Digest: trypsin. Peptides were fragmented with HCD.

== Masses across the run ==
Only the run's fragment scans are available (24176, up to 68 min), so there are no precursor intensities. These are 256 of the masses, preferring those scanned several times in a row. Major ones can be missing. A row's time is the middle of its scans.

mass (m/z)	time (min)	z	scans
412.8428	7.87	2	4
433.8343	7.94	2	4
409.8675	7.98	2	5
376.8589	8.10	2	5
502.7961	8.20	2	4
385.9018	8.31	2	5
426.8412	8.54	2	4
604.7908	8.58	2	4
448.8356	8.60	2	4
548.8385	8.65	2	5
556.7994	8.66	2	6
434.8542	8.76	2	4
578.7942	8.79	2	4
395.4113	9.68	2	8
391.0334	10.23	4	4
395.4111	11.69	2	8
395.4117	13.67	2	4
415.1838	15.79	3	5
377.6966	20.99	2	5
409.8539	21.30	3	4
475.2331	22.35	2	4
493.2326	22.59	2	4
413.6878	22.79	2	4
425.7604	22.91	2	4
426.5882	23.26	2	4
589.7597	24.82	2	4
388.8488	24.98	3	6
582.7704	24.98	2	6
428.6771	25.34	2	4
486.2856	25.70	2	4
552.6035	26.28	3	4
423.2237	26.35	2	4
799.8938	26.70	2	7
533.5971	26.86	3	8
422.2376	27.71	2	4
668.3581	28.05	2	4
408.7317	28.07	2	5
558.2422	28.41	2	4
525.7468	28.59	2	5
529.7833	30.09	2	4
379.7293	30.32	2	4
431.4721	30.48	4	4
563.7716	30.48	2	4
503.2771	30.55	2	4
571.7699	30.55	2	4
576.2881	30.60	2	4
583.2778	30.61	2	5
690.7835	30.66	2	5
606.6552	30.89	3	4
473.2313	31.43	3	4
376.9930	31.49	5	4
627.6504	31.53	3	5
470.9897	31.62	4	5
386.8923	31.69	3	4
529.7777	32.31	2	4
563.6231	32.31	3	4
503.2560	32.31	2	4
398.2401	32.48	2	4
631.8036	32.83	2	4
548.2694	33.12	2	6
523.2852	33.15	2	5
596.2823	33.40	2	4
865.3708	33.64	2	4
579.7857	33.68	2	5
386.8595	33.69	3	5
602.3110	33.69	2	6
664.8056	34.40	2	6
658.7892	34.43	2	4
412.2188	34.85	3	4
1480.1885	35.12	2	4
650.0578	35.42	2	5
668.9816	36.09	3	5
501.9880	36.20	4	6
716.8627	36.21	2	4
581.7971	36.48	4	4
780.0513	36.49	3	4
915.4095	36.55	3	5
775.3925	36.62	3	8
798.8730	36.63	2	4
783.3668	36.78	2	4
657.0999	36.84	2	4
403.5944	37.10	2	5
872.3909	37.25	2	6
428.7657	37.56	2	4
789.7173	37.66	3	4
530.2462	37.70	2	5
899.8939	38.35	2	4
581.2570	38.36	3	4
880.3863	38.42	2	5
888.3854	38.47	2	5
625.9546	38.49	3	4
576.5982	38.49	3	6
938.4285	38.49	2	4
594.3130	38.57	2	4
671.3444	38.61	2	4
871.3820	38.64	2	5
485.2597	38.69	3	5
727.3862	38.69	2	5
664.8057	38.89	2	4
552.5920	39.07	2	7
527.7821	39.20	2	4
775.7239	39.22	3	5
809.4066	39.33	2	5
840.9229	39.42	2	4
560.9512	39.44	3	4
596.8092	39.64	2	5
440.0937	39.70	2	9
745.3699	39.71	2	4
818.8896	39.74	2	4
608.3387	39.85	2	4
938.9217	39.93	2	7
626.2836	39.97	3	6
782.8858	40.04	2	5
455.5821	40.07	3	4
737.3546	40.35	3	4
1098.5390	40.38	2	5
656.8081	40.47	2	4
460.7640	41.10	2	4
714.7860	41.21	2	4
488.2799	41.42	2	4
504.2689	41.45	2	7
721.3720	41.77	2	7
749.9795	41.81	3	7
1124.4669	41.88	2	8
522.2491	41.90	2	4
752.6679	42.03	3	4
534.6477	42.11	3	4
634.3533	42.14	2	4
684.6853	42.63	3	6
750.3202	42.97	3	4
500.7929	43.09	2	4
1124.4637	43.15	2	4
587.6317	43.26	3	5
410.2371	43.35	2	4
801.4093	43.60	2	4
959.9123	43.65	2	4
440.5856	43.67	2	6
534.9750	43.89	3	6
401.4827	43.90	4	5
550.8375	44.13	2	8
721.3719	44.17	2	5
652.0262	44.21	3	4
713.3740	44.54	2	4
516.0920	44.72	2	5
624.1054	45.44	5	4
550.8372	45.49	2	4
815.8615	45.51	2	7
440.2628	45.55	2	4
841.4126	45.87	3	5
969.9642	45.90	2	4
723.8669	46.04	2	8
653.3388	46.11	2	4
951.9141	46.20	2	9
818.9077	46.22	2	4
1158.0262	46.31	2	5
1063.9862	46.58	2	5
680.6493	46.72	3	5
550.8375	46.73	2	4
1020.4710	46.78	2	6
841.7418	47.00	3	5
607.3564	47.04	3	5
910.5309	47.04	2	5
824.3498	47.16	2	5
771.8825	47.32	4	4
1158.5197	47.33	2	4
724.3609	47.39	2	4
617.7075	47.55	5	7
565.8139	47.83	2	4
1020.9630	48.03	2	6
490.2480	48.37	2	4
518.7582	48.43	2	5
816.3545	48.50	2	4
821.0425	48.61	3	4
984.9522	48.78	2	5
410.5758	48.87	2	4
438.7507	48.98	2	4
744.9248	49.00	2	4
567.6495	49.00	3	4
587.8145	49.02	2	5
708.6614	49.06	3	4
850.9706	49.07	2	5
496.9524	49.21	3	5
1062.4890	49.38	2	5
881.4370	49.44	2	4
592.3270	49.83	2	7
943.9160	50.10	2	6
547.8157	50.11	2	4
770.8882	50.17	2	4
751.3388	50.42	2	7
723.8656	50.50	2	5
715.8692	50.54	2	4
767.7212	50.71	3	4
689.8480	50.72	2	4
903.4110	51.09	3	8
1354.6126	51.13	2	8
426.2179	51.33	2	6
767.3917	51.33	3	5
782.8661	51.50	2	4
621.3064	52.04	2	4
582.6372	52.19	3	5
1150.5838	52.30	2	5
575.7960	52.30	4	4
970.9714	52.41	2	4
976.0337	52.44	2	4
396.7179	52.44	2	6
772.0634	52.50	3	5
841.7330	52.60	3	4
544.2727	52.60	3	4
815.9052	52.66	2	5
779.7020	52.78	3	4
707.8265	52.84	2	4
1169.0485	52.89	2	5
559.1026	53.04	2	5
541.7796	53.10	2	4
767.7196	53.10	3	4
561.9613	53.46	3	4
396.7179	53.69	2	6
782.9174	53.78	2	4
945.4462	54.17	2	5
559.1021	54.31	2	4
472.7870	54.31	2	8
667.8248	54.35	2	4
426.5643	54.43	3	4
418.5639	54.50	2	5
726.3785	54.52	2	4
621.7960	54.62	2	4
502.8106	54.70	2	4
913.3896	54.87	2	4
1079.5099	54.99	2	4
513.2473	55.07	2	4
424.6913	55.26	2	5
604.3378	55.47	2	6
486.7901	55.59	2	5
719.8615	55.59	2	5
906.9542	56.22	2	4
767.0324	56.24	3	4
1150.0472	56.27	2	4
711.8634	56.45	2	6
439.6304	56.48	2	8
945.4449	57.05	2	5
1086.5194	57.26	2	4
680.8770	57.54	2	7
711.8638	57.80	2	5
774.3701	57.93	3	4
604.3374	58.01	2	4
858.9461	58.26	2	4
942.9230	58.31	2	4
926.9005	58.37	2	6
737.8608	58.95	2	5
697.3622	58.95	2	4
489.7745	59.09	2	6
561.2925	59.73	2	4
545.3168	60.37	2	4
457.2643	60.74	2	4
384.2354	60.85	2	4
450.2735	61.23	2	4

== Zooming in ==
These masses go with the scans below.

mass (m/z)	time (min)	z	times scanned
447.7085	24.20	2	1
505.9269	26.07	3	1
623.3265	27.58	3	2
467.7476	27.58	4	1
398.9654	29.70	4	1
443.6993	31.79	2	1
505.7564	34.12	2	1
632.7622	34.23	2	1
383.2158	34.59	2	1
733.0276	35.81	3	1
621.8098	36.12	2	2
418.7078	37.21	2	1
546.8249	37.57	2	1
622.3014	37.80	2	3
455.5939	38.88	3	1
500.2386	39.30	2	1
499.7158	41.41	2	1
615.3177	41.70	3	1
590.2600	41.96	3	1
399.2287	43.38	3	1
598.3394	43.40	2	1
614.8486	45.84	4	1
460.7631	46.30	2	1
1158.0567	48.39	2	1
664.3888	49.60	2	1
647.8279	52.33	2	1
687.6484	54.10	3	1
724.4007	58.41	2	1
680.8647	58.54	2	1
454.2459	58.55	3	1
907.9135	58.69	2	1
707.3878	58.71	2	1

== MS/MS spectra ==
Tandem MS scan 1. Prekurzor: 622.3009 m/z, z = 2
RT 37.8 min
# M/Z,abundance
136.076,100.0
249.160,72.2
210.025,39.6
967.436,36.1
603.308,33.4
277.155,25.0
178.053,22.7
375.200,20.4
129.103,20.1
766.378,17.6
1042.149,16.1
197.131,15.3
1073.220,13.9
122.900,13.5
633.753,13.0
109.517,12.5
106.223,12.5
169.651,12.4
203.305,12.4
Proposed sequence: YLSNYN(deam)LNNK
Reliability: 0.75
Fragment annotation: 375.200 -> y3, 603.308 -> y5, 766.378 -> y6, 967.436 -> y8, 277.155 -> b2, 129.103 -> y1-H2O, 249.160 -> a2, 136.076 -> imm Y

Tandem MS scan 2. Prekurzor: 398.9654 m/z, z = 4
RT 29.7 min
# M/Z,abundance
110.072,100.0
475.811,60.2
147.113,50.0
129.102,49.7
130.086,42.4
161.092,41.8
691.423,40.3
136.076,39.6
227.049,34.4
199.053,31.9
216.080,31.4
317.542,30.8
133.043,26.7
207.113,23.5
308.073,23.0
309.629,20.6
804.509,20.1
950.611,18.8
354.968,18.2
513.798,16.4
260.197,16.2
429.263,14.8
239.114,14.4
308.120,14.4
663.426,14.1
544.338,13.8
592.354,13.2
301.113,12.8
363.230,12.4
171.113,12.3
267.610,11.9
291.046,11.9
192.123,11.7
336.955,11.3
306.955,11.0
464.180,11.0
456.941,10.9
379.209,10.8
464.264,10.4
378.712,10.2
Proposed sequence: no reliable match

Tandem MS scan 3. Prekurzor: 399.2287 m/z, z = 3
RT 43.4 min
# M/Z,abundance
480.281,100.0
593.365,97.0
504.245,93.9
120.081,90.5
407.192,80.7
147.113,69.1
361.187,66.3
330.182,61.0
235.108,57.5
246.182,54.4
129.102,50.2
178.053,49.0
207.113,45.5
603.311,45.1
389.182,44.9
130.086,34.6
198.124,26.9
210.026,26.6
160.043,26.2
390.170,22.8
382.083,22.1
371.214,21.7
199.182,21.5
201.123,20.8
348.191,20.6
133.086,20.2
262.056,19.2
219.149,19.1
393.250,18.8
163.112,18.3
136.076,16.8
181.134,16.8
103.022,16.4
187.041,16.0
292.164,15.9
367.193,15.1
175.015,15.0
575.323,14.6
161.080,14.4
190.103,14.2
Proposed sequence: KYDPVLSFVK
Reliability: 0.99
Fragment annotation: 147.113 -> y1, 246.182 -> y2, 393.250 -> y3, 480.281 -> y4, 593.365 -> y5, 292.164 -> b2, 407.192 -> b3, 504.245 -> b4, 603.311 -> b5, 129.102 -> y1-H2O, 130.086 -> y1-NH3, 389.182 -> b3-H2O, 390.170 -> b3-NH3, 201.123 -> int. LS, 207.113 -> int. SF-CO, 235.108 -> int. SF, 330.182 -> int. LSF-H2O, 348.191 -> int. LSF, 120.081 -> imm F, 136.076 -> imm Y

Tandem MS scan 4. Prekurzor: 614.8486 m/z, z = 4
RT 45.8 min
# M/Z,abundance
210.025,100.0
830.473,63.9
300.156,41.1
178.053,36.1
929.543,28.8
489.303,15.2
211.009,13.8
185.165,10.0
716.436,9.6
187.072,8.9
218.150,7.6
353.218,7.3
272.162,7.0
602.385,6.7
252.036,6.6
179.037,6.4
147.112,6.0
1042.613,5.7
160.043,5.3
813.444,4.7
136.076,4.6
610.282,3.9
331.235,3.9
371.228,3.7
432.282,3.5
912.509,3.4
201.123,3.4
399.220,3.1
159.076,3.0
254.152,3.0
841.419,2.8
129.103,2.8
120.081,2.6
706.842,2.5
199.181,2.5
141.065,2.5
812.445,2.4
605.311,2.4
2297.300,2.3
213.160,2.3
Proposed sequence: not identified
Several fragments fit a peptide of similar m/z: ADLVNNLGTIAK, 2+, precursor 614.85. Ions: 147.112 -> y1, 187.072 -> b2, 218.150 -> y2, 300.156 -> b3, 331.235 -> y3, 432.282 -> y4, 489.303 -> y5, 602.385 -> y6, 830.473 -> y8, 929.543 -> y9

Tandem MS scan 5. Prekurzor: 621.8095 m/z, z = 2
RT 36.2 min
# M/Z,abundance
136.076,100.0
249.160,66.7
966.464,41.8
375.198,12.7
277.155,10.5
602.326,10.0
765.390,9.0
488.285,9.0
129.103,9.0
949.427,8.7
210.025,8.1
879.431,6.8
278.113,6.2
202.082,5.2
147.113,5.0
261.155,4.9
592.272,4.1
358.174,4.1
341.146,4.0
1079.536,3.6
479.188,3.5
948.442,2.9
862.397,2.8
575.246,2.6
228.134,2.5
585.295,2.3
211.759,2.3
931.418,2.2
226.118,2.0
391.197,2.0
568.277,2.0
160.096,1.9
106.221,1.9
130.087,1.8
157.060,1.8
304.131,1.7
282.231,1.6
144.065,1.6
Proposed sequence: YLSNYNLNNK
Reliability: 0.99
Fragment annotation: 147.113 -> y1, 261.155 -> y2, 375.198 -> y3, 488.285 -> y4, 602.326 -> y5, 765.390 -> y6, 879.431 -> y7, 966.464 -> y8, 277.155 -> b2, 129.103 -> y1-H2O, 130.087 -> y1-NH3, 358.174 -> y3-NH3, 585.295 -> y5-NH3, 862.397 -> y7-NH3, 249.160 -> a2, 202.082 -> int. SN, 228.134 -> int. NL, 278.113 -> int. NY, 391.197 -> int. YNL, 479.188 -> int. SNYN, 136.076 -> imm Y

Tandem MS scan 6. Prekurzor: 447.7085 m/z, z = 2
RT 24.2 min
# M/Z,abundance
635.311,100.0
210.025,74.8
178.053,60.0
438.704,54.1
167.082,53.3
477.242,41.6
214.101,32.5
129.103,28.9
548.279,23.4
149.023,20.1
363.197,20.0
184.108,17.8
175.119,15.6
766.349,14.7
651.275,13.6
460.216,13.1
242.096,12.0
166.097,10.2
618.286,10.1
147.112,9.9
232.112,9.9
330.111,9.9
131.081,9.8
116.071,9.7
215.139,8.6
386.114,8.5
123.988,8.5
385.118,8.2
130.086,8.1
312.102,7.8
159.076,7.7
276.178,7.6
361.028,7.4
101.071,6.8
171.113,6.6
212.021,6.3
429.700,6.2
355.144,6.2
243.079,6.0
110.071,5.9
Proposed sequence: QMSANSTR
Reliability: 0.99
Fragment annotation: 175.119 -> y1, 363.197 -> y3, 477.242 -> y4, 548.279 -> y5, 635.311 -> y6, 766.349 -> y7, 460.216 -> y4-NH3, 618.286 -> y6-NH3, 242.096 -> b2-H2O, 243.079 -> b2-NH3, 330.111 -> b3-NH3, 101.071 -> a1, 232.112 -> a2, 438.704 -> precursor-H2O 2+, 131.081 -> int. SA-CO, 159.076 -> int. SA

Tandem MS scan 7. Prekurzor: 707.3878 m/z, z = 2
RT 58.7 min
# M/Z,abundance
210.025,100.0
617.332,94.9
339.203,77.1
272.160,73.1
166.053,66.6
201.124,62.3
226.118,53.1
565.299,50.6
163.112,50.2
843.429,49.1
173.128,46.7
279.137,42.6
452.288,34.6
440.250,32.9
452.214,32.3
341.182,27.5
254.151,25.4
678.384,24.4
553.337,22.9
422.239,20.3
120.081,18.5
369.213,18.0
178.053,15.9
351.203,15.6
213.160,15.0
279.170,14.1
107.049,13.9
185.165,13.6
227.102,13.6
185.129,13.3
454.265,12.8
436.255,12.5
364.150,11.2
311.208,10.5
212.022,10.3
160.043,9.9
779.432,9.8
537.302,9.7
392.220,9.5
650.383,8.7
Proposed sequence: SIALSVPEPQIIM(ox)
Reliability: 0.99
Fragment annotation: 166.053 -> y1, 279.137 -> y2, 392.220 -> y3, 617.332 -> y5, 843.429 -> y7, 201.124 -> b2, 272.160 -> b3, 254.151 -> b3-H2O, 454.265 -> b5-H2O, 553.337 -> b6-H2O, 650.383 -> b7-H2O, 779.432 -> b8-H2O, 173.128 -> a2, 185.129 -> int. IA, 226.118 -> int. PQ, 227.102 -> int. PE, 339.203 -> int. PQI, 452.214 -> int. PEPQ, 452.288 -> int. PQII, 565.299 -> int. PEPQI, 678.384 -> int. PEPQII

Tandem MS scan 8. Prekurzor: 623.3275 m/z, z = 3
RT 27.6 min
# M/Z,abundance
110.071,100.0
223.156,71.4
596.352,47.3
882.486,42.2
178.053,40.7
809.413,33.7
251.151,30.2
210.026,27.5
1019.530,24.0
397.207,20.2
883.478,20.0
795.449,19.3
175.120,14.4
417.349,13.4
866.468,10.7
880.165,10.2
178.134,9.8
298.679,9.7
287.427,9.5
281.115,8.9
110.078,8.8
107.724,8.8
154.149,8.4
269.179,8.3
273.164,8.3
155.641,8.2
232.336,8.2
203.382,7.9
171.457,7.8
Proposed sequence: HIAYVHQHSAQPPGAVR
Reliability: 0.90
Fragment annotation: 175.120 -> y1, 596.352 -> y6, 298.679 -> y6 2+, 795.449 -> y8, 882.486 -> y9, 1019.530 -> y10, 809.413 -> y15 2+, 251.151 -> b2, 223.156 -> a2, 110.071 -> imm H

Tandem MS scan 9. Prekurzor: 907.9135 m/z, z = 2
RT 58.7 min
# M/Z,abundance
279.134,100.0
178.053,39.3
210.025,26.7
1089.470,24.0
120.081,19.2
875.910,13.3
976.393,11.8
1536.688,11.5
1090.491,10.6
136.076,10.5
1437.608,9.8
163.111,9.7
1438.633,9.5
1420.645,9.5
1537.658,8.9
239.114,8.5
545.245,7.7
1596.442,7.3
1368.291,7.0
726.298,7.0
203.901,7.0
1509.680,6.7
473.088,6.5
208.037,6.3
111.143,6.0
Proposed sequence: THN(deam)GESVSYLFSNVPY
Reliability: 0.80
Fragment annotation: 279.134 -> y2, 239.114 -> b2, 726.298 -> b7, 976.393 -> b9, 1089.470 -> b10, 545.245 -> b10 2+, 1437.608 -> b13, 1536.688 -> b14, 120.081 -> imm F, 136.076 -> imm Y

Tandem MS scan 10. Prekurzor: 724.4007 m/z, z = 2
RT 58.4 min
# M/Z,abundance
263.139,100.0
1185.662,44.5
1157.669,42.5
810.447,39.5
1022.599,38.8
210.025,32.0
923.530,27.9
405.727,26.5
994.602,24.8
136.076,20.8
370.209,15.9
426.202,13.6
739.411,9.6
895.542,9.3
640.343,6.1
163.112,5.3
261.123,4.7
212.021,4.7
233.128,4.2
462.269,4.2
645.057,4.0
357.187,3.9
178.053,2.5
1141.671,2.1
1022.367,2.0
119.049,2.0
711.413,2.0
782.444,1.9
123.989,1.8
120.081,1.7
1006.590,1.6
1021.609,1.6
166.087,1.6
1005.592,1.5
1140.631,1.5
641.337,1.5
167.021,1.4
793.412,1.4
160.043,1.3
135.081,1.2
Proposed sequence: RAEPSVVAIVYPF
Reliability: 0.99
Fragment annotation: 166.087 -> y1, 263.139 -> y2, 426.202 -> y3, 357.187 -> b3, 640.343 -> b6, 739.411 -> b7, 370.209 -> b7 2+, 810.447 -> b8, 405.727 -> b8 2+, 923.530 -> b9, 462.269 -> b9 2+, 1022.599 -> b10, 1185.662 -> b11, 793.412 -> b8-NH3, 711.413 -> a7, 895.542 -> a9, 994.602 -> a10, 1157.669 -> a11, 233.128 -> int. YP-CO, 261.123 -> int. YP, 120.081 -> imm F, 136.076 -> imm Y

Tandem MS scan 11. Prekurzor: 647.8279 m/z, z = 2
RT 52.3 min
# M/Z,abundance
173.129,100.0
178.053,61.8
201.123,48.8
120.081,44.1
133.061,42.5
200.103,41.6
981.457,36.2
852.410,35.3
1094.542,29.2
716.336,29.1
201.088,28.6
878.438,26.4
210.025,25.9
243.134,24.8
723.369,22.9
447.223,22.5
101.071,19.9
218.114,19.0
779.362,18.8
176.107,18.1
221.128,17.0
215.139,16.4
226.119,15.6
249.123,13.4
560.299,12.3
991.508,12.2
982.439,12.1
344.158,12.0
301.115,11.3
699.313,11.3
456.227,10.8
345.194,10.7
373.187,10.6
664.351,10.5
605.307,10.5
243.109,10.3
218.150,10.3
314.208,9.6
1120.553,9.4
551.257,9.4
Proposed sequence: SILEEYLNDAK
Reliability: 0.99
Fragment annotation: 218.150 -> y2, 447.223 -> y4, 560.299 -> y5, 723.369 -> y6, 852.410 -> y7, 981.457 -> y8, 1094.542 -> y9, 201.123 -> b2, 314.208 -> b3, 173.129 -> a2, 301.115 -> int. NDA

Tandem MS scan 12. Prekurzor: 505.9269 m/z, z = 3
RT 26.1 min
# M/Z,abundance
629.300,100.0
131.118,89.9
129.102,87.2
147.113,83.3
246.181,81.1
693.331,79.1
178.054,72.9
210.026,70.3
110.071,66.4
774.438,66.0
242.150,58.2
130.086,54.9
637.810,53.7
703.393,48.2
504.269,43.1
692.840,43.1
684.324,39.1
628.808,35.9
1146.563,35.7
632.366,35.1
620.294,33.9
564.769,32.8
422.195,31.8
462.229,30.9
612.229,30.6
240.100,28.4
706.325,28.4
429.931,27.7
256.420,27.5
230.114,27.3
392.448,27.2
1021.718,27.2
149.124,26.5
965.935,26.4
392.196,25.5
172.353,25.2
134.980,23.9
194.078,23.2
Proposed sequence: IQQENEAAKEEVK
Reliability: 0.99
Fragment annotation: 147.113 -> y1, 246.181 -> y2, 504.269 -> y4, 632.366 -> y5, 703.393 -> y6, 774.438 -> y7, 1146.563 -> y10, 637.810 -> y11 2+, 242.150 -> b2, 129.102 -> y1-H2O, 130.086 -> y1-NH3, 564.769 -> y10-H2O 2+, 628.808 -> y11-H2O 2+, 629.300 -> y11-NH3 2+, 692.840 -> y12-H2O 2+, 693.331 -> y12-NH3 2+

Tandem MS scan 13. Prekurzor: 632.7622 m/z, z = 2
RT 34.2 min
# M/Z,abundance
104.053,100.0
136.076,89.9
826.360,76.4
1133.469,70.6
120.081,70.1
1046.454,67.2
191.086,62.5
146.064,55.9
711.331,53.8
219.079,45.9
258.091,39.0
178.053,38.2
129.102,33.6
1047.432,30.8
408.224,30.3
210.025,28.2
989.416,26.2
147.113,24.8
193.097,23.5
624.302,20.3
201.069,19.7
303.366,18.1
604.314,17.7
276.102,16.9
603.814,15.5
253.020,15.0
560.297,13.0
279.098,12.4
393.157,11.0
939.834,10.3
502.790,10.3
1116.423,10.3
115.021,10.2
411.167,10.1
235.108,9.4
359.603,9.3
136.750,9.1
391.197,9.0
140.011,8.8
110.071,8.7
Proposed sequence: MSGYDSSENFK
Reliability: 0.99
Fragment annotation: 147.113 -> y1, 408.224 -> y3, 624.302 -> y5, 711.331 -> y6, 826.360 -> y7, 989.416 -> y8, 1046.454 -> y9, 1133.469 -> y10, 219.079 -> b2, 276.102 -> b3, 129.102 -> y1-H2O, 391.197 -> y3-NH3, 201.069 -> b2-H2O, 258.091 -> b3-H2O, 191.086 -> a2, 279.098 -> int. YD, 104.053 -> imm M, 120.081 -> imm F, 136.076 -> imm Y

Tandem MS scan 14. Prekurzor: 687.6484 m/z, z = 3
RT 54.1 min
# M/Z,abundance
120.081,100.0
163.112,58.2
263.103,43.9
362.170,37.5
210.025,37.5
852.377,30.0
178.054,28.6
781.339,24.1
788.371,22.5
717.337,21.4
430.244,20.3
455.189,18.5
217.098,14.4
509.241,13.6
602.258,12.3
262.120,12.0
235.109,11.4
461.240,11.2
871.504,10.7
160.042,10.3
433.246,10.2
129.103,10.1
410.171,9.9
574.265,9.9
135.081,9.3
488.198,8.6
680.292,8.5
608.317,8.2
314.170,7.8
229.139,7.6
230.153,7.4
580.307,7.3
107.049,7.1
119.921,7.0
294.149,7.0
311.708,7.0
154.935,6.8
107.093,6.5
Proposed sequence: FDVVFPENNFATEEQM(ox)K
Reliability: 0.99
Fragment annotation: 294.149 -> y2, 680.292 -> y5, 781.339 -> y6, 852.377 -> y7, 263.103 -> b2, 362.170 -> b3, 461.240 -> b4, 129.103 -> y1-H2O, 717.337 -> y6-CH4SO, 235.109 -> a2, 433.246 -> a4, 262.120 -> int. NF, 314.170 -> int. DVV, 455.189 -> int. PENN, 488.198 -> int. TEEQ, 602.258 -> int. PENNF, 120.081 -> imm F

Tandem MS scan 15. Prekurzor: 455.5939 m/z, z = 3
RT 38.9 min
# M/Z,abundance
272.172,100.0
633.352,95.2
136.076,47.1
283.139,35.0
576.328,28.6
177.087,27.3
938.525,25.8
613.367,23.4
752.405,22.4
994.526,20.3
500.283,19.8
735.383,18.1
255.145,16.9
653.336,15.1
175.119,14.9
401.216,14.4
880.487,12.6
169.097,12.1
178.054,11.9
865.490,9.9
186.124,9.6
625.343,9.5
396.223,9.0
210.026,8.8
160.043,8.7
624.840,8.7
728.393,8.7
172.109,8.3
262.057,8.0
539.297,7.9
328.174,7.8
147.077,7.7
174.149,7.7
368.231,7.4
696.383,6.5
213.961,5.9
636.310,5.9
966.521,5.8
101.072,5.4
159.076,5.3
Proposed sequence: VNGRPLDLVEPR
Reliability: 0.99
Fragment annotation: 175.119 -> y1, 272.172 -> y2, 401.216 -> y3, 500.283 -> y4, 613.367 -> y5, 728.393 -> y6, 938.525 -> y8, 576.328 -> y10 2+, 633.352 -> y11 2+, 752.405 -> b7, 865.490 -> b8, 255.145 -> y2-NH3, 624.840 -> y11-NH3 2+, 735.383 -> b7-NH3, 186.124 -> a2, 328.174 -> int. NGR, 625.343 -> y11-NH3 2+ 13C

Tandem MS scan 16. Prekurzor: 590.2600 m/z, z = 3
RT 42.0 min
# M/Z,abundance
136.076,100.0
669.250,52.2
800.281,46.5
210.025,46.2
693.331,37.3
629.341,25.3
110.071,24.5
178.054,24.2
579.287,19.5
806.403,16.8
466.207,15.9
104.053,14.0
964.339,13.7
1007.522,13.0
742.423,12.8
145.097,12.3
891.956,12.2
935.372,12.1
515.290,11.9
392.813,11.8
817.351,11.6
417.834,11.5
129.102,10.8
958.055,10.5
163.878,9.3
Proposed sequence: HDASEEMYLNIM(ox)SGR
Reliability: 0.90
Fragment annotation: 466.207 -> y4, 579.287 -> y5, 693.331 -> y6, 806.403 -> y7, 669.250 -> b6, 800.281 -> b7, 515.290 -> y5-CH4SO, 104.053 -> imm M, 110.071 -> imm H, 136.076 -> imm Y

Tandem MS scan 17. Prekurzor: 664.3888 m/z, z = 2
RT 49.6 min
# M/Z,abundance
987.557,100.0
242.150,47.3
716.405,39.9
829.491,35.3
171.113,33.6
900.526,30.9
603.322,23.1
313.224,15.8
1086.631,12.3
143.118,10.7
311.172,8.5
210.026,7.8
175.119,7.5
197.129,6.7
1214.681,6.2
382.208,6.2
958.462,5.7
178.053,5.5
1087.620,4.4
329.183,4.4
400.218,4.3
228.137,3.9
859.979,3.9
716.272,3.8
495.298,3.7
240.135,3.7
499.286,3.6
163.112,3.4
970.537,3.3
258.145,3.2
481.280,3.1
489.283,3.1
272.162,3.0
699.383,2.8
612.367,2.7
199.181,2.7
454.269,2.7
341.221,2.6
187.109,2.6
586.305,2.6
Proposed sequence: LGAVSALINSNLR
Reliability: 0.99
Fragment annotation: 175.119 -> y1, 489.283 -> y4, 603.322 -> y5, 716.405 -> y6, 829.491 -> y7, 900.526 -> y8, 987.557 -> y9, 1086.631 -> y10, 1214.681 -> y12, 171.113 -> b2, 242.150 -> b3, 341.221 -> b4, 499.286 -> b6, 612.367 -> b7, 699.383 -> y6-NH3, 970.537 -> y9-NH3, 481.280 -> b6-H2O, 143.118 -> a2, 313.224 -> a4, 187.109 -> int. VS, 228.137 -> int. IN, 240.135 -> int. AVS-H2O, 258.145 -> int. AVS, 272.162 -> int. SAL, 329.183 -> int. AVSA

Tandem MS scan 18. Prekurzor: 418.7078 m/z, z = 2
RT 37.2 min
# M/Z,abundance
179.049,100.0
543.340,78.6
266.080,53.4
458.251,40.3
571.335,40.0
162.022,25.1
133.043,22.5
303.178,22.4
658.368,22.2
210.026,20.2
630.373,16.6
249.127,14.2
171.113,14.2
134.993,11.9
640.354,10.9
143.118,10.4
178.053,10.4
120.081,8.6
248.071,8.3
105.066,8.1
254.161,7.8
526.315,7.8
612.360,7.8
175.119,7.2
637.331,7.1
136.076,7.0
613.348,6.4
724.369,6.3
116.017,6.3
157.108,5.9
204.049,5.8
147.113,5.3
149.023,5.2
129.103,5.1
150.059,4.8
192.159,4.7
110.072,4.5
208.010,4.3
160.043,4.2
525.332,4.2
Proposed sequence: RPFGISC(cam)
Reliability: 0.95
Fragment annotation: 179.049 -> y1, 266.080 -> y2, 254.161 -> b2, 458.251 -> b4, 571.335 -> b5, 658.368 -> b6, 248.071 -> y2-H2O, 640.354 -> b6-H2O, 543.340 -> a5, 630.373 -> a6, 143.118 -> int. GI-CO, 171.113 -> int. GI, 120.081 -> imm F, 133.043 -> imm C(cam)

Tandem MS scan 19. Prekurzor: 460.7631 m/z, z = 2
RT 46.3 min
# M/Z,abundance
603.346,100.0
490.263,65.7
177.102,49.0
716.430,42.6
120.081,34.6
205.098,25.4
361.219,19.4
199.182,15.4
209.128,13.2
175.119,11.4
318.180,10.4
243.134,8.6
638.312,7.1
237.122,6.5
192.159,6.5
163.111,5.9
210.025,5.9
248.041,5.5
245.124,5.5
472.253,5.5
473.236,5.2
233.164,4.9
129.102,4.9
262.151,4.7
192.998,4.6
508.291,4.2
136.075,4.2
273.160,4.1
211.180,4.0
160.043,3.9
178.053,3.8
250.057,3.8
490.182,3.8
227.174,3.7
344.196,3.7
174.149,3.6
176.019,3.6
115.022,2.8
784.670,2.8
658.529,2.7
Proposed sequence: GFIIEVSR
Reliability: 0.99
Fragment annotation: 175.119 -> y1, 262.151 -> y2, 361.219 -> y3, 490.263 -> y4, 603.346 -> y5, 716.430 -> y6, 205.098 -> b2, 318.180 -> b3, 245.124 -> y2-NH3, 344.196 -> y3-NH3, 472.253 -> y4-H2O, 473.236 -> y4-NH3, 237.122 -> y4-NH3 2+, 177.102 -> a2, 199.182 -> int. II-CO, 227.174 -> int. II, 243.134 -> int. IE, 120.081 -> imm F

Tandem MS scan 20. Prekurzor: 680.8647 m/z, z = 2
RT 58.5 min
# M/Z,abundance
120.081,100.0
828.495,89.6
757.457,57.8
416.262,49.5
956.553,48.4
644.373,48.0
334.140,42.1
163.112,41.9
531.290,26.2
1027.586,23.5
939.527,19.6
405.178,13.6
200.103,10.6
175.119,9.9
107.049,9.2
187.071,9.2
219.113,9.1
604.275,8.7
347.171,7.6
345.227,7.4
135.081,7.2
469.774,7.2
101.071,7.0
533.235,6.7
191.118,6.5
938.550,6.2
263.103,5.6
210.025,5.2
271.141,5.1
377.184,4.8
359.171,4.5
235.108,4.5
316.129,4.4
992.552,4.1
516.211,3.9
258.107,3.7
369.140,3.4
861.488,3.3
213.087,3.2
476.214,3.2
Proposed sequence: ADFAQAILDAGLR
Reliability: 0.99
Fragment annotation: 175.119 -> y1, 345.227 -> y3, 416.262 -> y4, 531.290 -> y5, 644.373 -> y6, 757.457 -> y7, 828.495 -> y8, 956.553 -> y9, 1027.586 -> y10, 187.071 -> b2, 334.140 -> b3, 405.178 -> b4, 533.235 -> b5, 604.275 -> b6, 938.550 -> y9-H2O, 939.527 -> y9-NH3, 469.774 -> y9-H2O 2+, 316.129 -> b3-H2O, 516.211 -> b5-NH3, 377.184 -> a4, 191.118 -> int. FA-CO, 200.103 -> int. AQ, 219.113 -> int. FA, 235.108 -> int. DF-CO, 263.103 -> int. DF, 271.141 -> int. AQA, 347.171 -> int. FAQ, 101.071 -> imm Q, 120.081 -> imm F

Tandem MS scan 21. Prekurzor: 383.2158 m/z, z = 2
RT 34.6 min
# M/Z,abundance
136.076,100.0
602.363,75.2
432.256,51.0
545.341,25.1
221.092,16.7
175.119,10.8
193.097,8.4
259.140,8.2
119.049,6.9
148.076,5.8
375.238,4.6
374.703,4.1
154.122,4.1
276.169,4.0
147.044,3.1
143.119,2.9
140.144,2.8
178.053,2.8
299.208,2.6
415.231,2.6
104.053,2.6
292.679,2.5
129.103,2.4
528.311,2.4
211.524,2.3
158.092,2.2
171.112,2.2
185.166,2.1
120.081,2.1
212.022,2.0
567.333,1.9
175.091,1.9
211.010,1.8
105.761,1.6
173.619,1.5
Proposed sequence: YGLGVTR
Reliability: 0.99
Fragment annotation: 175.119 -> y1, 276.169 -> y2, 375.238 -> y3, 432.256 -> y4, 545.341 -> y5, 602.363 -> y6, 221.092 -> b2, 158.092 -> y1-NH3, 259.140 -> y2-NH3, 415.231 -> y4-NH3, 528.311 -> y5-NH3, 292.679 -> y6-H2O 2+, 193.097 -> a2, 374.703 -> precursor-NH3 2+, 143.119 -> int. GL-CO, 171.112 -> int. GL, 136.076 -> imm Y

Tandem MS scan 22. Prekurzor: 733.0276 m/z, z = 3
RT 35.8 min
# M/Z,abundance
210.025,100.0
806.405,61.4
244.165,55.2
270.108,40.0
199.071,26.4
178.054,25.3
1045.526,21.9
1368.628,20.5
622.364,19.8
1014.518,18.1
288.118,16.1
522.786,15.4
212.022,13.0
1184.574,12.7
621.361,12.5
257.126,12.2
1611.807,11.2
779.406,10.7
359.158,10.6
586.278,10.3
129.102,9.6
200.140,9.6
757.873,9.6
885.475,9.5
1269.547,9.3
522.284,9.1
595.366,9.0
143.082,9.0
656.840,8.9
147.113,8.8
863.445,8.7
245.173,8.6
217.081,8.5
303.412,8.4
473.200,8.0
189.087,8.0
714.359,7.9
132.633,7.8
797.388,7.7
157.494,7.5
Proposed sequence: DTAANIPSDQGIEGNKQDVPK
Reliability: 0.99
Fragment annotation: 147.113 -> y1, 244.165 -> y2, 885.475 -> y8, 1014.518 -> y9, 656.840 -> y12 2+, 714.359 -> y13 2+, 757.873 -> y14 2+, 1611.807 -> y15, 806.405 -> y15 2+, 217.081 -> b2, 288.118 -> b3, 359.158 -> b4, 473.200 -> b5, 586.278 -> b6, 129.102 -> y1-H2O, 199.071 -> b2-H2O, 270.108 -> b3-H2O, 797.388 -> b16-H2O 2+, 189.087 -> a2, 143.082 -> int. AA, 257.126 -> int. AAN

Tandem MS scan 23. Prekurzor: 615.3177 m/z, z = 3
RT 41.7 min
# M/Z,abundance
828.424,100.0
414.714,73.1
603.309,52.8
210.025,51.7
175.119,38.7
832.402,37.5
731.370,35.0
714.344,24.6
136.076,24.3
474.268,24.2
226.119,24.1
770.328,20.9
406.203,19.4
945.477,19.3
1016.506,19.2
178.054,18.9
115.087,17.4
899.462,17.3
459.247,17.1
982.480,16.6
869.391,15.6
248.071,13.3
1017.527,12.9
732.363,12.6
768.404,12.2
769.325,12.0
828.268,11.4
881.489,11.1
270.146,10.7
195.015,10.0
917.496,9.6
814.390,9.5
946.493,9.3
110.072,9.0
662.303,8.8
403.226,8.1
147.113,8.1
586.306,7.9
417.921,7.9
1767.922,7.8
Proposed sequence: YLM(ox)HTLGIAPQEAIDR
Reliability: 0.99
Fragment annotation: 175.119 -> y1, 403.226 -> y3, 474.268 -> y4, 603.309 -> y5, 731.370 -> y6, 828.424 -> y7, 414.714 -> y7 2+, 899.462 -> y8, 662.303 -> b5, 832.402 -> b7, 945.477 -> b8, 714.344 -> y6-NH3, 406.203 -> y7-NH3 2+, 768.404 -> b7-CH4SO, 814.390 -> b7-H2O, 881.489 -> b8-CH4SO, 917.496 -> a8, 226.119 -> int. PQ, 110.072 -> imm H, 136.076 -> imm Y

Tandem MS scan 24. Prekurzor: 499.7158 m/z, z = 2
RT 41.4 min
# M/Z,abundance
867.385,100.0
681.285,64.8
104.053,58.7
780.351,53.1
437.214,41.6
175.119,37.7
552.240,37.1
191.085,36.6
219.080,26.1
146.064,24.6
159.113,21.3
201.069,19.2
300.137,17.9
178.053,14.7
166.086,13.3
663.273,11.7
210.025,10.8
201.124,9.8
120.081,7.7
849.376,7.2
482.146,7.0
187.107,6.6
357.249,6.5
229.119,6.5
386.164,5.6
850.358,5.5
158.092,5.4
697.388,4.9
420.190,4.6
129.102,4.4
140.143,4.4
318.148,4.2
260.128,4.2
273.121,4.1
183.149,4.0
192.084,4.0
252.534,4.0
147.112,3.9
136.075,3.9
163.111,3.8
Proposed sequence: MSVEDFDR
Reliability: 0.99
Fragment annotation: 175.119 -> y1, 437.214 -> y3, 552.240 -> y4, 681.285 -> y5, 780.351 -> y6, 867.385 -> y7, 219.080 -> b2, 318.148 -> b3, 158.092 -> y1-NH3, 273.121 -> y2-NH3, 420.190 -> y3-NH3, 663.273 -> y5-H2O, 849.376 -> y7-H2O, 850.358 -> y7-NH3, 201.069 -> b2-H2O, 300.137 -> b3-H2O, 191.085 -> a2, 159.113 -> int. SV-CO, 187.107 -> int. SV, 201.124 -> int. VE-CO, 229.119 -> int. VE, 104.053 -> imm M, 120.081 -> imm F

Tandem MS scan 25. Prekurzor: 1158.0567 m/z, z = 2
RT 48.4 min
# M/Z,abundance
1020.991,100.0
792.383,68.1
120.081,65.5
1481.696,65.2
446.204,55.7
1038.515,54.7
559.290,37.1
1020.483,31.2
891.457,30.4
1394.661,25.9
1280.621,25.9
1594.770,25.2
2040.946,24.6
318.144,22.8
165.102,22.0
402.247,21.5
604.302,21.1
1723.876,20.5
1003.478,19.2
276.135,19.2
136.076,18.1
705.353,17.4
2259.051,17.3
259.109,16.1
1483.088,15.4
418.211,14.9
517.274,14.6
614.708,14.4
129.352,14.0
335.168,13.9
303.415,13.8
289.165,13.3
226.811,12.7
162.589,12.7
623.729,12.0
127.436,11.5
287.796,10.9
Proposed sequence: FQPGYQLSNNQFVSTSDINR
Reliability: 0.99
Fragment annotation: 289.165 -> y2, 402.247 -> y3, 517.274 -> y4, 604.302 -> y5, 705.353 -> y6, 792.383 -> y7, 891.457 -> y8, 1038.515 -> y9, 1280.621 -> y11, 1394.661 -> y12, 1481.696 -> y13, 1594.770 -> y14, 1020.483 -> y18 2+, 276.135 -> b2, 259.109 -> b2-NH3, 318.144 -> int. PGY, 446.204 -> int. QPGY, 559.290 -> int. PGYQL, 120.081 -> imm F, 136.076 -> imm Y

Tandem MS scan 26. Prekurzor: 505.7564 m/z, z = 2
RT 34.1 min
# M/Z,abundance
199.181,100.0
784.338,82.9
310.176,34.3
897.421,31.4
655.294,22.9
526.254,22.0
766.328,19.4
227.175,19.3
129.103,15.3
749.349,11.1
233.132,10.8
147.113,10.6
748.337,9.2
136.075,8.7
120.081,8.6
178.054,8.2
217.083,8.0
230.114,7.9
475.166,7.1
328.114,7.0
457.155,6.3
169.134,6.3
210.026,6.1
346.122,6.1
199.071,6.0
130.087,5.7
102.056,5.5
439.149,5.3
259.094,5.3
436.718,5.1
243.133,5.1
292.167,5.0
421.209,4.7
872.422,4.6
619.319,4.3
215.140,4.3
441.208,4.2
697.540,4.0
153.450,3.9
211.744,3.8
Proposed sequence: LLEESEYK
Reliability: 0.99
Fragment annotation: 147.113 -> y1, 310.176 -> y2, 526.254 -> y4, 655.294 -> y5, 784.338 -> y6, 897.421 -> y7, 227.175 -> b2, 129.103 -> y1-H2O, 130.087 -> y1-NH3, 292.167 -> y2-H2O, 421.209 -> y3-H2O, 766.328 -> y6-H2O, 199.181 -> a2, 199.071 -> int. ES-H2O, 215.140 -> int. LE-CO, 217.083 -> int. ES, 243.133 -> int. LE, 259.094 -> int. EE, 475.166 -> int. EESE, 102.056 -> imm E, 136.075 -> imm Y

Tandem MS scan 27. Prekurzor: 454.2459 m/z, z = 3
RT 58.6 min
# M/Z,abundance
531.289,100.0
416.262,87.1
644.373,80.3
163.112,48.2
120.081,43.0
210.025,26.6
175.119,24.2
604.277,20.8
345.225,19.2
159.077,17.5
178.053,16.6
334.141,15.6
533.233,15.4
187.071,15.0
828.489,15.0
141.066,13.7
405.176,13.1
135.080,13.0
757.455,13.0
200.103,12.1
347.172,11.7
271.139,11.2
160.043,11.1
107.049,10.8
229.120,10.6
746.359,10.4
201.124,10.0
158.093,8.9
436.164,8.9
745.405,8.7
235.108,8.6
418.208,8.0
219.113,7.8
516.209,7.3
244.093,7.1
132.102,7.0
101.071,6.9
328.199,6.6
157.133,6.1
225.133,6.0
Same neutral mass as scan 20, at another charge and at about the same time. The peaks in common include that scan's b6, y1, y3, y4, y5, y6, y7 and y8.
Proposed sequence: ADFAQAILDAGLR
Reliability: 0.99
Fragment annotation: 175.119 -> y1, 345.225 -> y3, 416.262 -> y4, 531.289 -> y5, 644.373 -> y6, 757.455 -> y7, 828.489 -> y8, 187.071 -> b2, 334.141 -> b3, 405.176 -> b4, 533.233 -> b5, 604.277 -> b6, 158.093 -> y1-NH3, 328.199 -> y3-NH3, 516.209 -> b5-NH3, 159.077 -> a2, 200.103 -> int. AQ, 201.124 -> int. LD-CO, 219.113 -> int. FA, 229.120 -> int. LD, 244.093 -> int. DAG, 271.139 -> int. AQA, 347.172 -> int. FAQ, 418.208 -> int. FAQA, 101.071 -> imm Q, 120.081 -> imm F

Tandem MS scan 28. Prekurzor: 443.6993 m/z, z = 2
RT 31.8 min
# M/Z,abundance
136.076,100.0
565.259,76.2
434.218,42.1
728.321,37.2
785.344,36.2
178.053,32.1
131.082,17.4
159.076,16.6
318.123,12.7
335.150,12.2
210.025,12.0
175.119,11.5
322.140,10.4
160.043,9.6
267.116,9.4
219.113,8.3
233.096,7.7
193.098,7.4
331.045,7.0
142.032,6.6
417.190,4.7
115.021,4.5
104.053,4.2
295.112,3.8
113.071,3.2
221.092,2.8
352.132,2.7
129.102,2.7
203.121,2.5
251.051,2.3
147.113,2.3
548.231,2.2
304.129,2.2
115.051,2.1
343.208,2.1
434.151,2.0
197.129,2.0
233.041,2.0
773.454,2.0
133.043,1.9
Proposed sequence: TGYMVC(cam)R
Reliability: 0.99
Fragment annotation: 175.119 -> y1, 335.150 -> y2, 434.218 -> y3, 565.259 -> y4, 728.321 -> y5, 785.344 -> y6, 159.076 -> b2, 322.140 -> b3, 318.123 -> y2-NH3, 417.190 -> y3-NH3, 548.231 -> y4-NH3, 304.129 -> b3-H2O, 131.082 -> a2, 193.098 -> int. GY-CO, 221.092 -> int. GY, 267.116 -> int. YM-CO, 295.112 -> int. YM, 352.132 -> int. GYM, 104.053 -> imm M, 133.043 -> imm C(cam), 136.076 -> imm Y

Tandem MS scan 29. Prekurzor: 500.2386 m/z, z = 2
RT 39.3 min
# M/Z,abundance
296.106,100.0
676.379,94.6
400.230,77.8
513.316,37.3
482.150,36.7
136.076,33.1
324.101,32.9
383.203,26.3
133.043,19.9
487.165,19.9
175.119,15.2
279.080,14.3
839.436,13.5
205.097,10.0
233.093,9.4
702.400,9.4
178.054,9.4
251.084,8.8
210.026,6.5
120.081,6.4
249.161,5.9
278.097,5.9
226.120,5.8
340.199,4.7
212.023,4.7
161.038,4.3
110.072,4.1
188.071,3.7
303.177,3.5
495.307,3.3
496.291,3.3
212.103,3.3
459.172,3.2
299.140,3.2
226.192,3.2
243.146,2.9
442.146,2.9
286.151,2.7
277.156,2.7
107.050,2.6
Proposed sequence: C(cam)YYLPGAR
Reliability: 0.99
Fragment annotation: 175.119 -> y1, 303.177 -> y3, 400.230 -> y4, 513.316 -> y5, 676.379 -> y6, 839.436 -> y7, 324.101 -> b2, 487.165 -> b3, 286.151 -> y3-NH3, 383.203 -> y4-NH3, 496.291 -> y5-NH3, 133.043 -> a1, 296.106 -> a2, 459.172 -> a3, 226.120 -> int. PGA, 249.161 -> int. YL-CO, 277.156 -> int. YL, 136.076 -> imm Y

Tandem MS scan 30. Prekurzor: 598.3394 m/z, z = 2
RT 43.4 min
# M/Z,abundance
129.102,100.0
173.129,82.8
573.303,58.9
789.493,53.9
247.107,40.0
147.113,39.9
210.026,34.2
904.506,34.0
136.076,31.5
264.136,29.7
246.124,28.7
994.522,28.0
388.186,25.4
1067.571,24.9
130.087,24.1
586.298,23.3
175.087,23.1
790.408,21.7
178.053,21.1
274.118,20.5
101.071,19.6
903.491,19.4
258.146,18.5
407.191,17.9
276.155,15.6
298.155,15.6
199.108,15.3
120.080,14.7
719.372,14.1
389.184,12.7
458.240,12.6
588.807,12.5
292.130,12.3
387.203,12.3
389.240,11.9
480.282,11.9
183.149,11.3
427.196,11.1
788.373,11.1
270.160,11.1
The same neutral mass as scan 3, at another charge and at about the same time. Shared peaks include that scan's b3, y1 and y4.
Proposed sequence: KYDPVLSFVK
Reliability: 0.99
Fragment annotation: 147.113 -> y1, 480.282 -> y4, 789.493 -> y7, 904.506 -> y8, 1067.571 -> y9, 407.191 -> b3, 129.102 -> y1-H2O, 130.087 -> y1-NH3, 389.184 -> b3-H2O, 586.298 -> b5-NH3, 120.080 -> imm F, 136.076 -> imm Y

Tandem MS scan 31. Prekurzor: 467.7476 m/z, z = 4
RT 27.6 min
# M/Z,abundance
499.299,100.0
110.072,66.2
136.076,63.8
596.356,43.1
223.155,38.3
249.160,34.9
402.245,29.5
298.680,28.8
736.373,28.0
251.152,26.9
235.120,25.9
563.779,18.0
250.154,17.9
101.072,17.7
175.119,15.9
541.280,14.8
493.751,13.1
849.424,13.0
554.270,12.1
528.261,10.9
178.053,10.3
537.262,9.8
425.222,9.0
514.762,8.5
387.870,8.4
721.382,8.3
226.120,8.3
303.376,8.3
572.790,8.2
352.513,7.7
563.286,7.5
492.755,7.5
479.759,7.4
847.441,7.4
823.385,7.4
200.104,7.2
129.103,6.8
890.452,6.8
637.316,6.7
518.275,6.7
Same neutral mass as scan 8, at another charge and at about the same time. The peaks in common include scan 8's b2, y1, y6 and y6 2+.
Proposed sequence: HIAYVHQHSAQPPGAVR
Reliability: 0.99
Fragment annotation: 175.119 -> y1, 402.245 -> y4, 499.299 -> y5, 250.154 -> y5 2+, 596.356 -> y6, 298.680 -> y6 2+, 251.152 -> b2, 721.382 -> b6, 849.424 -> b7, 425.222 -> b7 2+, 493.751 -> b8 2+, 537.262 -> b9 2+, 572.790 -> b10 2+, 847.441 -> b16 2+, 528.261 -> b9-H2O 2+, 563.779 -> b10-H2O 2+, 223.155 -> a2, 200.104 -> int. AQ, 226.120 -> int. QP, 101.072 -> imm Q, 110.072 -> imm H, 136.076 -> imm Y

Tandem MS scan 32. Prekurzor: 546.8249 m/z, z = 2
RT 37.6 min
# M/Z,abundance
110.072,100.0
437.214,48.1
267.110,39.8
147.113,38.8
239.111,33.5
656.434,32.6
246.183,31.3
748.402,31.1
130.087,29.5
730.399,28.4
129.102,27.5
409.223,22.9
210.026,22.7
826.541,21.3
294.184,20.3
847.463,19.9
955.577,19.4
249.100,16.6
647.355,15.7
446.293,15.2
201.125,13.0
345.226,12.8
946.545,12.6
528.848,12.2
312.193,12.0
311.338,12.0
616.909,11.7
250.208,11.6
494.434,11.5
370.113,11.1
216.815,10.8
Proposed sequence: HEGIPLTVVK
Reliability: 0.99
Fragment annotation: 147.113 -> y1, 246.183 -> y2, 446.293 -> y4, 656.434 -> y6, 826.541 -> y8, 955.577 -> y9, 267.110 -> b2, 437.214 -> b4, 647.355 -> b6, 748.402 -> b7, 847.463 -> b8, 946.545 -> b9, 129.102 -> y1-H2O, 130.087 -> y1-NH3, 249.100 -> b2-H2O, 730.399 -> b7-H2O, 239.111 -> a2, 409.223 -> a4, 201.125 -> int. TV, 294.184 -> int. PLT-H2O, 312.193 -> int. PLT, 110.072 -> imm H

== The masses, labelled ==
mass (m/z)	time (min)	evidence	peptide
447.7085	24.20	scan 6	QMSANSTR
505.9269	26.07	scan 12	IQQENEAAKEEVK
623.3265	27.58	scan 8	HIAYVHQHSAQPPGAVR
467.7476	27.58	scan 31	HIAYVHQHSAQPPGAVR
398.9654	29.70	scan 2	unknown
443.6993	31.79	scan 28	TGYMVC(cam)R
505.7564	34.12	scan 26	LLEESEYK
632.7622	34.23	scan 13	MSGYDSSENFK
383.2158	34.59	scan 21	YGLGVTR
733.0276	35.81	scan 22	DTAANIPSDQGIEGNKQDVPK
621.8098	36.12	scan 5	YLSNYNLNNK
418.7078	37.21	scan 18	RPFGISC(cam)
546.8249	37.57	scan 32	HEGIPLTVVK
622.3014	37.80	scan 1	YLSNYN(deam)LNNK (uncertain)
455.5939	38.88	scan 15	VNGRPLDLVEPR
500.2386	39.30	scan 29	C(cam)YYLPGAR
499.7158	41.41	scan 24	MSVEDFDR
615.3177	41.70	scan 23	YLM(ox)HTLGIAPQEAIDR
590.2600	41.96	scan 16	HDASEEMYLNIM(ox)SGR
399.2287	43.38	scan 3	KYDPVLSFVK
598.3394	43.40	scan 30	KYDPVLSFVK
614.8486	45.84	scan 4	unknown
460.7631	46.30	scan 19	GFIIEVSR
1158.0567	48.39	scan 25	FQPGYQLSNNQFVSTSDINR
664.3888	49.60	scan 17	LGAVSALINSNLR
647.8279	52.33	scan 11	SILEEYLNDAK
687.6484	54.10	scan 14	FDVVFPENNFATEEQM(ox)K
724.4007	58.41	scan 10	RAEPSVVAIVYPF
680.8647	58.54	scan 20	ADFAQAILDAGLR
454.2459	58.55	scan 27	ADFAQAILDAGLR
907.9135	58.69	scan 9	THN(deam)GESVSYLFSNVPY (uncertain)
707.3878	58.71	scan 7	SIALSVPEPQIIM(ox)